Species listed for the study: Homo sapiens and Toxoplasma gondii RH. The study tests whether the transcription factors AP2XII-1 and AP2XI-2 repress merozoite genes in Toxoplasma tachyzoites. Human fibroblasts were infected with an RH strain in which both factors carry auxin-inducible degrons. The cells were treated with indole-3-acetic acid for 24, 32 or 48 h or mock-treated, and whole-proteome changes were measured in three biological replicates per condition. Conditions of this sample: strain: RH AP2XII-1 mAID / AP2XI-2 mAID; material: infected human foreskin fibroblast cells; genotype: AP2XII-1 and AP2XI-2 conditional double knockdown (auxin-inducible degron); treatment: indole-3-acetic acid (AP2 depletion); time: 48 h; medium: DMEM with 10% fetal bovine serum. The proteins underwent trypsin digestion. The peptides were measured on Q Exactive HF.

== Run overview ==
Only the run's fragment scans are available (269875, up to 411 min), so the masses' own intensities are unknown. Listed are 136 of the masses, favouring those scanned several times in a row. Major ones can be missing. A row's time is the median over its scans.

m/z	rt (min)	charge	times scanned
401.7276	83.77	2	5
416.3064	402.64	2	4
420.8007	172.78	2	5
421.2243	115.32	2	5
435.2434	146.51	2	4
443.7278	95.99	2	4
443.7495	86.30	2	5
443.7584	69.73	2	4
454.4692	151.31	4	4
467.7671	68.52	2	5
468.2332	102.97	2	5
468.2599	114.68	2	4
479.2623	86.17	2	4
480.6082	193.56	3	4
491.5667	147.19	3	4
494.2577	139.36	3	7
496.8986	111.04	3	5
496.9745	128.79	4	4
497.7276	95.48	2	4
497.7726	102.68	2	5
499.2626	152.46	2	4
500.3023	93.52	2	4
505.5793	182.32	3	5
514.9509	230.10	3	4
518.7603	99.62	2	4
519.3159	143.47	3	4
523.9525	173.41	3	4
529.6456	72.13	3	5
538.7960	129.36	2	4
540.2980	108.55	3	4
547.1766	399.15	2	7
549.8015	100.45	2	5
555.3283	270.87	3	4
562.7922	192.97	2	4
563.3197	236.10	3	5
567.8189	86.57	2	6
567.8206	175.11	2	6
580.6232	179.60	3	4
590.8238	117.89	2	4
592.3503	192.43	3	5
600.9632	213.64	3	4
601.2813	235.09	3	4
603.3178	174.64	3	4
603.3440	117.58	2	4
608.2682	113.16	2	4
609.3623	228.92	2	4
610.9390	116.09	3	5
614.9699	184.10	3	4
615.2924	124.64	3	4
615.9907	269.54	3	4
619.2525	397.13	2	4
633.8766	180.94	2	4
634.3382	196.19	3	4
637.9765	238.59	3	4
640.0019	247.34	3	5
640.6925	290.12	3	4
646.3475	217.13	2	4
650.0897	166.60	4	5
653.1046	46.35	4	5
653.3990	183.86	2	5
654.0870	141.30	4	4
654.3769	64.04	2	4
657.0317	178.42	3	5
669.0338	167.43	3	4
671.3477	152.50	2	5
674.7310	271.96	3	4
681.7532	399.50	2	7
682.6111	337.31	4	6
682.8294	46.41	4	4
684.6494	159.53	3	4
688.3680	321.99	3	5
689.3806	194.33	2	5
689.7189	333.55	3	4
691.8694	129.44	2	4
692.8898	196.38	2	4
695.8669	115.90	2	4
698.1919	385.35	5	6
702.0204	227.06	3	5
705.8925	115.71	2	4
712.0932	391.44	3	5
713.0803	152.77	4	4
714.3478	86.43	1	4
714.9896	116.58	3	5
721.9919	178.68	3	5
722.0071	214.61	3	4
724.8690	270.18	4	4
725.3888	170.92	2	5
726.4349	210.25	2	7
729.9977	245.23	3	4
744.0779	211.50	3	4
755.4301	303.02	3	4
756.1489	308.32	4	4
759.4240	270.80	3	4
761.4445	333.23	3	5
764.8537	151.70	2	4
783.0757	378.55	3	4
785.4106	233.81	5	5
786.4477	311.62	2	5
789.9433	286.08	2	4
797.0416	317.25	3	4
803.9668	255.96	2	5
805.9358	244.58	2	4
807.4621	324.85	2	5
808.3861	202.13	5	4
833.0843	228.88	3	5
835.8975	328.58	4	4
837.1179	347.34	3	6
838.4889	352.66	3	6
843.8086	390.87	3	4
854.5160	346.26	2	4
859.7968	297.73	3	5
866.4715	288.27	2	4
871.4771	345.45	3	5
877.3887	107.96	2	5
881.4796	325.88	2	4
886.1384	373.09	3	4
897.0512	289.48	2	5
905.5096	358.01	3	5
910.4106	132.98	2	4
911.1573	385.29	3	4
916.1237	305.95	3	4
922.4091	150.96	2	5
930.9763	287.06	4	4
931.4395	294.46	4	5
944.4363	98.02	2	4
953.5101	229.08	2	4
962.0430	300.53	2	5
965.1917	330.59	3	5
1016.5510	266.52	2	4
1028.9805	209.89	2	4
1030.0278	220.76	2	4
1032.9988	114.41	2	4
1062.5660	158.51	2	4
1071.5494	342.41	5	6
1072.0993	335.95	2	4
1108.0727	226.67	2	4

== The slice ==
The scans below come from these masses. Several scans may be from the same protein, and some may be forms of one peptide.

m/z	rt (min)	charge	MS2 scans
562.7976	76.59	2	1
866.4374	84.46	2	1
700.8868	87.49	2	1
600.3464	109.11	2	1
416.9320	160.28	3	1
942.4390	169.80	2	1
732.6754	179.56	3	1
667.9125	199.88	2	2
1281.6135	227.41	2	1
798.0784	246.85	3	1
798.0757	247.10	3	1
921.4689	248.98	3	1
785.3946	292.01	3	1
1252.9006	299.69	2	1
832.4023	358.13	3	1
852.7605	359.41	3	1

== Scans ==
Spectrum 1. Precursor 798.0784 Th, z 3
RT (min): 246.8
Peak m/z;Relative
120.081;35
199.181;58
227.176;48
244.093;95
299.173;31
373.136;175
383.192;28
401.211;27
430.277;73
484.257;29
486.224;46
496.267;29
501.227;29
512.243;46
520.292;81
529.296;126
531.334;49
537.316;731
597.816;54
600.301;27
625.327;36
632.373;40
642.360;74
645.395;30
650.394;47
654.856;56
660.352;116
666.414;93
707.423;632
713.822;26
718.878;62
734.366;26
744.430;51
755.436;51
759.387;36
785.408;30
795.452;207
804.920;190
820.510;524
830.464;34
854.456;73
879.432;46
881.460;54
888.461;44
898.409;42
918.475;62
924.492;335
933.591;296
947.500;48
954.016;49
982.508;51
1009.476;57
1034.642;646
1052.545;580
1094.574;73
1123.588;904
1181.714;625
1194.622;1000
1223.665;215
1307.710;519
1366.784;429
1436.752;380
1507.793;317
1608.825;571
Peak identities: 430.277: y4; 666.414: y6; 795.452: y7; 924.492: y8; 1052.545: y9; 1123.588: y10; 1194.622: y11; 597.816: y11++; 1307.710: y12; 1436.752: y13; 718.878: y13++; 1507.793: y14; 1608.825: y15; 804.920: y15++; 854.456: y16++; 918.475: y17++; 954.016: y18++; 244.093: b2; 373.136: b3; 486.224: b4; 299.173: int. AQV
Rank 1: NEELAQVTAELAAQEEHVAALR (0.99)
Probably mixed in: LLGQFTLIGIPPAPR, charge 2, m/z 796.98; its peaks: 227.176: b2; 537.316: y5; 707.423: y7; 820.510: y8; 933.591: y9; 1034.642: y10; 1181.714: y11; 1366.784: y13

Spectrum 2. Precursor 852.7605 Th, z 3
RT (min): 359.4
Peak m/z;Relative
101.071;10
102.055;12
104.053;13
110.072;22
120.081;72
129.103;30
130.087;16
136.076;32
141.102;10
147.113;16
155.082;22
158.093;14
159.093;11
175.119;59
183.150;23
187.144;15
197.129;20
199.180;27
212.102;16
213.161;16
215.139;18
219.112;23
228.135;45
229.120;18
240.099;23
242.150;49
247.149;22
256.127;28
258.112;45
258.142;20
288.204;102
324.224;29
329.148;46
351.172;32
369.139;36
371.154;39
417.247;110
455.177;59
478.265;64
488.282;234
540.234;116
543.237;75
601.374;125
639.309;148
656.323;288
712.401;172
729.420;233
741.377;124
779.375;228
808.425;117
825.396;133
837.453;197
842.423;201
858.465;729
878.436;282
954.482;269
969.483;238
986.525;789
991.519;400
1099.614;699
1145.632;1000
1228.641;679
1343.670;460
Peak identities: 175.119: y1; 288.204: y2; 417.247: y3; 488.282: y4; 601.374: y5; 729.420: y6; 858.465: y7; 986.525: y8; 1099.614: y9; 1228.641: y10; 1343.670: y11; 329.148: b3; 656.323: b6; 954.482: b9; 158.093: y1-NH3; 712.401: y6-NH3; 969.483: y8-NH3; 991.519: y17-H2O++; 540.234: b5-NH3; 639.309: b6-NH3; 101.071: a1; 213.161: int. VL; 228.135: int. LN; 229.120: int. ID; 242.150: int. LQ; 102.055: imm(E); 104.053: imm(M)
Rank 1: QAEIDVLNAMQDELQEQLAELR (0.99)

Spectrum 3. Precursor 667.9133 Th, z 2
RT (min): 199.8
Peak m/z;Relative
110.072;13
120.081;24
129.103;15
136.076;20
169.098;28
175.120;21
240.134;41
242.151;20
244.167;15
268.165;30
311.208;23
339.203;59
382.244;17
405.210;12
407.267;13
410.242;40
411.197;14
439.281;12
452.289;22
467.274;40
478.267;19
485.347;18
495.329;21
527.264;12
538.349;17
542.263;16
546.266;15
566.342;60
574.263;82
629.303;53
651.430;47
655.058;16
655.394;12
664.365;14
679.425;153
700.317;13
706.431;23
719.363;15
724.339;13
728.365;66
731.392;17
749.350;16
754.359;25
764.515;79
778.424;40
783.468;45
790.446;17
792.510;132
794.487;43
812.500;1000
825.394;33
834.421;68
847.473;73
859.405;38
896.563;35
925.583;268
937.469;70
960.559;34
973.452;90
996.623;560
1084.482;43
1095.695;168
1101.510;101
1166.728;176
Peak identities: 175.120: y1; 812.500: y8; 925.583: y9; 996.623: y10; 1095.695: y11; 1166.728: y12; 169.098: b2; 240.134: b3; 339.203: b4; 410.242: b5; 794.487: y8-H2O; 311.208: a4; 382.244: a5; 242.151: int. AVA; 268.165: int. PAV; 452.289: int. PAVAL
Rank 1: APAVALPAVSILGR (0.90)
Probably mixed in: HSSVYPTQEELEAVQNMVSHTER, charge 4, m/z 668.57; its peaks: 405.210: y3; 411.197: b4; 574.263: b5; 629.303: y5; 728.365: y6; 973.452: y8; 1101.510: y9

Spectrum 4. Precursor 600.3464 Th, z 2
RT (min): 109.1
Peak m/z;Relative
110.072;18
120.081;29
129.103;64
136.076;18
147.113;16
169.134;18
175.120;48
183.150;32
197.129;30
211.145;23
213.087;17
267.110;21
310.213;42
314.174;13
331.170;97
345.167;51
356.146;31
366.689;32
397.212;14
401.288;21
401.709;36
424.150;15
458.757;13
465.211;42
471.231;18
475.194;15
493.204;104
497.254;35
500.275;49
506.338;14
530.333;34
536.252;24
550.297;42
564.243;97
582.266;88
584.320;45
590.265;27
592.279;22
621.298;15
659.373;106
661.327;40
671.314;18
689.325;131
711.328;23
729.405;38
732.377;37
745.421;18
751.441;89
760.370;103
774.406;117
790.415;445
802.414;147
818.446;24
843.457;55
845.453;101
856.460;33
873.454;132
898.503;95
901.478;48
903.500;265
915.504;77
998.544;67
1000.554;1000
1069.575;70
Peak identities: 175.120: y1; 530.333: y4; 659.373: y5; 790.415: y6; 903.500: y7; 1000.554: y8; 183.150: int. PL-CO; 211.145: int. PL; 471.231: int. PLME
Rank 1: AKPLMELIER (0.99)

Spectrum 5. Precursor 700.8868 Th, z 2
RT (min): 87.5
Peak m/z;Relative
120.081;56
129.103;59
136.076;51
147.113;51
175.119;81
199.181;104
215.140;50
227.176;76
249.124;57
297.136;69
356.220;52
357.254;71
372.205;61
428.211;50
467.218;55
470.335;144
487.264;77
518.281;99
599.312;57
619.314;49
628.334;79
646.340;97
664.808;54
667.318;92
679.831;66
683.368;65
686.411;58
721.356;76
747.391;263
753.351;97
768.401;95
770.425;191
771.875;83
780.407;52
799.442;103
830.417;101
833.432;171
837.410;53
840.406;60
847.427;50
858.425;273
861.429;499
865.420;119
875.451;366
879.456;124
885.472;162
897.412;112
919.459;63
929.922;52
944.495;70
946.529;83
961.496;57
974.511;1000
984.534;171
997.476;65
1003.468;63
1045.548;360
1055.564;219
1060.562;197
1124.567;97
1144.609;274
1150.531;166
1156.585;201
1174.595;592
Peak identities: 147.113: y1; 518.281: y4; 646.340: y5; 747.391: y6; 875.451: y7; 974.511: y8; 1045.548: y9; 1174.595: y10; 227.176: b2; 356.220: b3; 129.103: y1-H2O; 628.334: y5-H2O; 858.425: y7-NH3; 1156.585: y10-H2O; 199.181: a2; 428.211: int. EAVQ
Rank 1: LLEAVQTQLEEK (0.99)

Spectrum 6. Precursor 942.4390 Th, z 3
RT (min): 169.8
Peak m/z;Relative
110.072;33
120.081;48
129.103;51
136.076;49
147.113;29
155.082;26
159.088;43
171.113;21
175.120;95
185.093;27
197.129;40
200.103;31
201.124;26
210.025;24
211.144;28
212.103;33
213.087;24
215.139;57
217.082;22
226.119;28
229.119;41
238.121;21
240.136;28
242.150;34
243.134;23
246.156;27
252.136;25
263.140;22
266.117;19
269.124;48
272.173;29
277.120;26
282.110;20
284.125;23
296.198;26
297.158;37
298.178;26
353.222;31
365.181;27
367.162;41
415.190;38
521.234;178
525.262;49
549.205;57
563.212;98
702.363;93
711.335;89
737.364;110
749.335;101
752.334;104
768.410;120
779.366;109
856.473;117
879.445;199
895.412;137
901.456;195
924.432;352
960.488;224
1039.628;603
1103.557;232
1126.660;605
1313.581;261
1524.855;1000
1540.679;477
Peak identities: 175.120: y1; 525.262: y8++; 895.412: y15++; 155.082: b2; 212.103: b3; 120.081: imm(F)
Rank 1: GPGPN(+0.98)GGTVAPEGWPVDEGRDRGFQDR with an M+1 precursor (0.30); else GPGPNGGTVAPEGWPVDEGRDRGFQDR with an M+2 precursor (0.20); else anything else (0.50)

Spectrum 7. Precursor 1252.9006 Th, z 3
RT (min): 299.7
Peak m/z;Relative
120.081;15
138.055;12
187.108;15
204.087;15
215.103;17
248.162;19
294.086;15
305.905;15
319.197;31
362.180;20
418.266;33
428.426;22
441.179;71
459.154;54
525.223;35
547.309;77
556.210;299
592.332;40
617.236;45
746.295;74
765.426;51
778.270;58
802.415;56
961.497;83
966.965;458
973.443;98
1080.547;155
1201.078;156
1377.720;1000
Peak identities: no ion series assigned
Rank 1: unidentified

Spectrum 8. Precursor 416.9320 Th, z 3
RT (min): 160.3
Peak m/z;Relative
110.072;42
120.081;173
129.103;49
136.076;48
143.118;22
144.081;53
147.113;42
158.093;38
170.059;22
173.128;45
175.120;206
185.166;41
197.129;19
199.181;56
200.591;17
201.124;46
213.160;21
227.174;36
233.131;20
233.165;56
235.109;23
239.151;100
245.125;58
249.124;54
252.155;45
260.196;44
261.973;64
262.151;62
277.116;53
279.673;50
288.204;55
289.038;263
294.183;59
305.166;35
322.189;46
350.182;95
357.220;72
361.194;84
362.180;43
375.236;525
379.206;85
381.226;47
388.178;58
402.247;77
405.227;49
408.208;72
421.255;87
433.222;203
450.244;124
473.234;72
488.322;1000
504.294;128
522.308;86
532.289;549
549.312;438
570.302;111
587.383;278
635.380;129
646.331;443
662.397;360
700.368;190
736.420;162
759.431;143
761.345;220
Peak identities: 175.120: y1; 262.151: y2; 375.236: y3; 488.322: y4; 587.383: y5; 379.206: b3; 450.244: b4; 549.312: b5; 662.397: b6; 158.093: y1-NH3; 245.125: y2-NH3; 357.220: y3-H2O; 361.194: b3-H2O; 362.180: b3-NH3; 433.222: b4-NH3; 532.289: b5-NH3; 173.128: int. LS-CO; 185.166: int. VL-CO; 199.181: int. LL-CO; 201.124: int. LS; 213.160: int. VL; 227.174: int. LL; 322.189: int. LHA; 421.255: int. LHAV; 110.072: imm(H)
Rank 1: QLHAVLVLLSR (0.99)

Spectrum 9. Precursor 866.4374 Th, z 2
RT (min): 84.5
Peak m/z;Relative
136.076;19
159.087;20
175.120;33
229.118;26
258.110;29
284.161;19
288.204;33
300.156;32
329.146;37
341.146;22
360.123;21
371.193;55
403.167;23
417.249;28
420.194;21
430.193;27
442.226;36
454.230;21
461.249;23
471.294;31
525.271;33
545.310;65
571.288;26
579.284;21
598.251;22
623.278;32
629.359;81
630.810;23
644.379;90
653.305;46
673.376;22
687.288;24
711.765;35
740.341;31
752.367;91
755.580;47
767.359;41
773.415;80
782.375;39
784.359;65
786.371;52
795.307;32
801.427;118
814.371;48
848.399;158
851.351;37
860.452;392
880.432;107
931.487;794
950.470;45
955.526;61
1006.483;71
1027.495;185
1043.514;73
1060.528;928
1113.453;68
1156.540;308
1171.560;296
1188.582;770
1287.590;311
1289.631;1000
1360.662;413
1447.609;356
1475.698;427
Peak identities: 175.120: y1; 288.204: y2; 417.249: y3; 545.310: y4; 644.379: y5; 773.415: y6; 860.452: y7; 931.487: y8; 1060.528: y9; 1188.582: y10; 1289.631: y11; 1360.662: y12; 1475.698: y13; 371.193: b4; 442.226: b5; 1043.514: y9-NH3; 1171.560: y10-NH3; 786.371: y14-NH3++; 525.271: b6-H2O; 782.375: b8-H2O; 229.118: int. LD; 258.110: int. QE; 300.156: int. ALD; 329.146: int. QEA; 430.193: int. ATQE
Rank 1: AALDATQEASEVQELR with an M+1 precursor (0.99)

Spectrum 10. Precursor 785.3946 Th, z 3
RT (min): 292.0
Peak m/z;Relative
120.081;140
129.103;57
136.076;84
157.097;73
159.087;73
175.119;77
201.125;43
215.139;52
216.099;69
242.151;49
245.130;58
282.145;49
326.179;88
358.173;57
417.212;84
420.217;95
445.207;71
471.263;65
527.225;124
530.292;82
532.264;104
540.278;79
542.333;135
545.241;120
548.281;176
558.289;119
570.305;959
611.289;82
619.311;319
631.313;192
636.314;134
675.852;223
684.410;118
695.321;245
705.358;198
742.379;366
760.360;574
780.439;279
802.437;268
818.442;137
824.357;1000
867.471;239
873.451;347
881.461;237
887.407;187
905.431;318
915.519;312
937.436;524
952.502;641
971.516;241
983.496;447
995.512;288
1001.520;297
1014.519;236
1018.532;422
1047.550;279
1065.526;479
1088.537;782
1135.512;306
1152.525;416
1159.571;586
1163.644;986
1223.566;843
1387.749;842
Peak identities: 175.119: y1; 420.217: y4; 548.281: y5; 695.321: y6; 824.357: y7; 937.436: y8; 1152.525: y10; 1223.566: y11; 742.379: y20+++; 905.431: b8; 1018.532: b9; 631.313: y6-CH4SO; 1088.537: y10-CH4SO; 1135.512: y10-NH3; 1159.571: y11-CH4SO; 995.512: y18-NH3++; 545.241: b5-H2O; 760.360: b7-NH3; 120.081: imm(F)
Rank 1: EAFNTLTQLLASQLEM(+15.99)QSASR (0.99)

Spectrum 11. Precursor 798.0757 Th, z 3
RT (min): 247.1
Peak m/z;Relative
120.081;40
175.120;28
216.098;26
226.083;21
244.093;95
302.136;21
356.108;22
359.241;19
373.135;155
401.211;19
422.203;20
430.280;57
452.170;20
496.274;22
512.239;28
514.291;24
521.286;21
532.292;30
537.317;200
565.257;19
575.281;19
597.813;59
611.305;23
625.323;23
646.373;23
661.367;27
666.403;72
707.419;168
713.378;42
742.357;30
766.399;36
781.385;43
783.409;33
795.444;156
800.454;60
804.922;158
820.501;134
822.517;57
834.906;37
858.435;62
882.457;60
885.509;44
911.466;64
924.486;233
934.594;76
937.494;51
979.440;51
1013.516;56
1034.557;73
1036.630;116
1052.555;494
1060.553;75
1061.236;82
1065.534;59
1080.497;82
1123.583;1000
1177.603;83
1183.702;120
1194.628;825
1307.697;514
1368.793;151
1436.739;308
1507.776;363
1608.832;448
The same precursor as scan 1 and at about the same time. Shared peaks include scan 1's y10, y11, y11++, y12, y13, y14, y15 and y15++.
Peak identities: 175.120: y1; 359.241: y3; 430.280: y4; 666.403: y6; 795.444: y7; 924.486: y8; 1052.555: y9; 1123.583: y10; 1194.628: y11; 597.813: y11++; 1307.697: y12; 1436.739: y13; 1507.776: y14; 1608.832: y15; 804.922: y15++; 244.093: b2; 373.135: b3; 1034.557: y9-H2O; 1177.603: y11-NH3; 226.083: b2-H2O; 356.108: b3-NH3; 216.098: a2; 302.136: int. TAE
Rank 1: NEELAQVTAELAAQEEHVAALR (0.99)

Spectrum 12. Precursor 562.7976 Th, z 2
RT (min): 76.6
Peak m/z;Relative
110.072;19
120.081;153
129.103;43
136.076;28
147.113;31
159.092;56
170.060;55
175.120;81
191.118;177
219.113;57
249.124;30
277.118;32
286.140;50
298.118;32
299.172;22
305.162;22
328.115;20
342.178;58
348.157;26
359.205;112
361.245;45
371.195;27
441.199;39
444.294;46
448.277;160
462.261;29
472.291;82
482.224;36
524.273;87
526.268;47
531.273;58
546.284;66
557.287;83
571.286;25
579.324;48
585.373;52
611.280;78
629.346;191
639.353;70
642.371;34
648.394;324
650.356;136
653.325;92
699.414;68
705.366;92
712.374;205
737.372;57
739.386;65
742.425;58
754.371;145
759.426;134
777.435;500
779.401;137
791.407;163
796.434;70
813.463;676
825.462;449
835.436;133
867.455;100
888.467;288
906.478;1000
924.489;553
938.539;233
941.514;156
Peak identities: 147.113: y1; 361.245: y3; 448.277: y4; 648.394: y6; 777.435: y7; 906.478: y8; 219.113: b2; 348.157: b3; 129.103: y1-H2O; 759.426: y7-H2O; 888.467: y8-H2O; 191.118: a2; 120.081: imm(F)
Rank 1: AFEESLSTLK (0.99)

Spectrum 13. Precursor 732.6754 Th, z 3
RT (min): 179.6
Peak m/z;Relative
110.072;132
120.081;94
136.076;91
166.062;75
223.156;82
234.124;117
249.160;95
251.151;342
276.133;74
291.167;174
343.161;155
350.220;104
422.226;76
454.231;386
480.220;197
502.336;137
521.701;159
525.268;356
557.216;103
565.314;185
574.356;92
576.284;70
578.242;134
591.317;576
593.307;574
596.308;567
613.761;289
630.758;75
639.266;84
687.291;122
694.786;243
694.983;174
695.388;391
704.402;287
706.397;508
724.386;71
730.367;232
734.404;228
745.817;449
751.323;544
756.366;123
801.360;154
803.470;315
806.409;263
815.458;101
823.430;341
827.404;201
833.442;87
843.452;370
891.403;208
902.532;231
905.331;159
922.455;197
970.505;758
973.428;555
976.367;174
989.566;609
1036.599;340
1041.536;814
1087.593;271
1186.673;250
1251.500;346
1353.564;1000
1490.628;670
Peak identities: no ion series assigned
Rank 1: no confident match

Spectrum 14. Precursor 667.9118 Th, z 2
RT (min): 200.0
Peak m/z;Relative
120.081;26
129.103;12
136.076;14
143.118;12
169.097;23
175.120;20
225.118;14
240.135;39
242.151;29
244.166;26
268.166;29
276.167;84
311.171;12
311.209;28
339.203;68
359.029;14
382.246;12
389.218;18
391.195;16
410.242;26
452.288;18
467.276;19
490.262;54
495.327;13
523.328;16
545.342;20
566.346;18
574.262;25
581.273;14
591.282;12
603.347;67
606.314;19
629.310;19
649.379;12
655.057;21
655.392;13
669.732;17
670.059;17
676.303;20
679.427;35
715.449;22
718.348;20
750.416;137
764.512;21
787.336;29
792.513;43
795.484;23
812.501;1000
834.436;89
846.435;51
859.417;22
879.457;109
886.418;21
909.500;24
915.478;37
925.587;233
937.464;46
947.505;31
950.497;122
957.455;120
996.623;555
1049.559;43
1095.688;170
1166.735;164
Same precursor as scan 3 and at about the same time. Shared peaks include scan 3's b4, b5, y1, y8, y9, y10, y11 and y12.
Peak identities: 175.120: y1; 545.342: y5; 715.449: y7; 812.501: y8; 925.587: y9; 996.623: y10; 1095.688: y11; 1166.735: y12; 169.097: b2; 240.135: b3; 339.203: b4; 410.242: b5; 523.328: b6; 311.209: a4; 382.246: a5; 495.327: a6; 242.151: int. AVA; 268.166: int. PAV; 452.288: int. PAVAL
Rank 1: APAVALPAVSILGR (0.99)

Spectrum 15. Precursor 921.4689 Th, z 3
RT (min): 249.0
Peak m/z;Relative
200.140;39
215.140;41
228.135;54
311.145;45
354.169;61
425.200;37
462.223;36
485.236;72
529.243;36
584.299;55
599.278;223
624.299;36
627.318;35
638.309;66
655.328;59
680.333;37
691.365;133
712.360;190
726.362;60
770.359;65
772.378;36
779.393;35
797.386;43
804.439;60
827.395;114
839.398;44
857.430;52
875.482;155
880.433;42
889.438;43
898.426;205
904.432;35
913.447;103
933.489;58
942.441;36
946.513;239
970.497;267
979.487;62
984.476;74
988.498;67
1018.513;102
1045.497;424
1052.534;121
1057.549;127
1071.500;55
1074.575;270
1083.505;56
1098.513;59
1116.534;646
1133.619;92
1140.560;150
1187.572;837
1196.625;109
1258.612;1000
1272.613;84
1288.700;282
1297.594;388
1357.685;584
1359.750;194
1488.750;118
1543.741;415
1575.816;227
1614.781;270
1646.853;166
Peak identities: 691.365: y6; 804.439: y7; 875.482: y8; 946.513: y9; 1074.575: y10; 1288.700: y12; 1359.750: y13; 1575.816: y15; 1646.853: y16; 770.359: b7; 898.426: b8; 1045.497: b9; 1116.534: b10; 1187.572: b11; 1057.549: y10-NH3; 988.498: y19-NH3++; 1052.534: y20-NH3++; 354.169: b3-H2O; 425.200: b4-H2O; 624.299: b6-H2O; 880.433: b8-H2O; 1098.513: b10-H2O; 215.140: a2
Rank 1: ELEAQAQQFAASEATLQAALSEAEKK (0.90)

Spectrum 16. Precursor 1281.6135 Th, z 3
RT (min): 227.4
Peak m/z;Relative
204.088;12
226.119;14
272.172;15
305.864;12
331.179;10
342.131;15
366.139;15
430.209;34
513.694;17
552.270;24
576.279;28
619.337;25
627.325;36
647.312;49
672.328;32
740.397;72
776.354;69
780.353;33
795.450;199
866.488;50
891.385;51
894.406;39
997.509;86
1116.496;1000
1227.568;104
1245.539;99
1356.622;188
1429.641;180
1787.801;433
Peak identities: 576.279: y5; 647.312: y6; 776.354: y7; 891.385: y8; 1116.496: y10; 1245.539: y11; 1429.641: y13; 1787.801: y17; 894.406: y17++; 627.325: b5; 997.509: b9; 1227.568: b11; 780.353: y14-NH3++; 226.119: int. PQ; 430.209: int. PGGFA
Rank 1: TQIFHLADADDAGVGASSVLSPGGFALEPQDEAGEQSR (0.90)

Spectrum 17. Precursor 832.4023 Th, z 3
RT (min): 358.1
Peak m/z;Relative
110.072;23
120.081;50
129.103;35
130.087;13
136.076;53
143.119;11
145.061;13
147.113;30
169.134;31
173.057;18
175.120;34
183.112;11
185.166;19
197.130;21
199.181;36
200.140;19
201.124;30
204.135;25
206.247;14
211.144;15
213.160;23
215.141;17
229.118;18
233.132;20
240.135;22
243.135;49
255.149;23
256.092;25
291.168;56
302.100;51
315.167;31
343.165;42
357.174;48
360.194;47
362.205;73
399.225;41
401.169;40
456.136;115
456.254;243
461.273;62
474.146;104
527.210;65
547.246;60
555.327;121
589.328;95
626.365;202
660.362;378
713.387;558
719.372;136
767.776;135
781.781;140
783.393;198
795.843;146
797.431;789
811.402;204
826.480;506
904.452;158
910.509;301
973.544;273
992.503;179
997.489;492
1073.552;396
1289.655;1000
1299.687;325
Peak identities: no ion series assigned
Rank 1: none found

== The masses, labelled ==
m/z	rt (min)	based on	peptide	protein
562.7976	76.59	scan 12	AFEESLSTLK	ECE1
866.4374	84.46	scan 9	AALDATQEASEVQELR with an M+1 precursor	Plectin, putative (A0A0F7US11)
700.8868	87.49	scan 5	LLEAVQTQLEEK	Plectin, putative (A0A0F7US11)
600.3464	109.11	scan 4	AKPLMELIER	ECE1
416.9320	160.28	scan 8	QLHAVLVLLSR	Plectin, putative (A0A0F7US11)
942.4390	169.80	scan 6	GPGPN(+0.98)GGTVAPEGWPVDEGRDRGFQDR with an M+1 precursor (only a guess)	HECT-domain (Ubiquitin-transferase) domain-containing protein (V4Z1Z4), if the peptide is right
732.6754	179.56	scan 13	unassigned	-
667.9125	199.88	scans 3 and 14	APAVALPAVSILGR	Plectin, putative (A0A0F7US11)
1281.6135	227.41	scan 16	TQIFHLADADDAGVGASSVLSPGGFALEPQDEAGEQSR	Plectin, putative (A0A0F7US11)
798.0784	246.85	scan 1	NEELAQVTAELAAQEEHVAALR	Plectin, putative (A0A0F7US11)
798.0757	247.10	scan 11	NEELAQVTAELAAQEEHVAALR	Plectin, putative (A0A0F7US11)
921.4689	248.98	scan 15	ELEAQAQQFAASEATLQAALSEAEKK	Plectin, putative (A0A0F7US11)
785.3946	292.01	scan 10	EAFNTLTQLLASQLEM(+15.99)QSASR	Plectin, putative (A0A0F7US11)
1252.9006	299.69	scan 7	unassigned	-
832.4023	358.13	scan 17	unassigned	-
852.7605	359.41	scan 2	QAEIDVLNAMQDELQEQLAELR	Plectin, putative (A0A0F7US11)

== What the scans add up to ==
- Scans 1, 2, 3, 5, 8, 9, 10, 11, 14, 15 and 16: 9 peptides of Plectin, putative (BN1205_034950, A0A0F7US11, Toxoplasma gondii). These scans cover residues 758-771, 787-824, 957-967, 1106-1126, 1582-1603, 1737-1748, 1780-1801, 1803-1828 and 1930-1945 of its 2332 residues.
- Scans 4 and 12: 2 peptides of Endothelin-converting enzyme 1 (ECE1, P42892, Homo sapiens). These scans cover residues 196-205 and 474-483 of its 770 residues.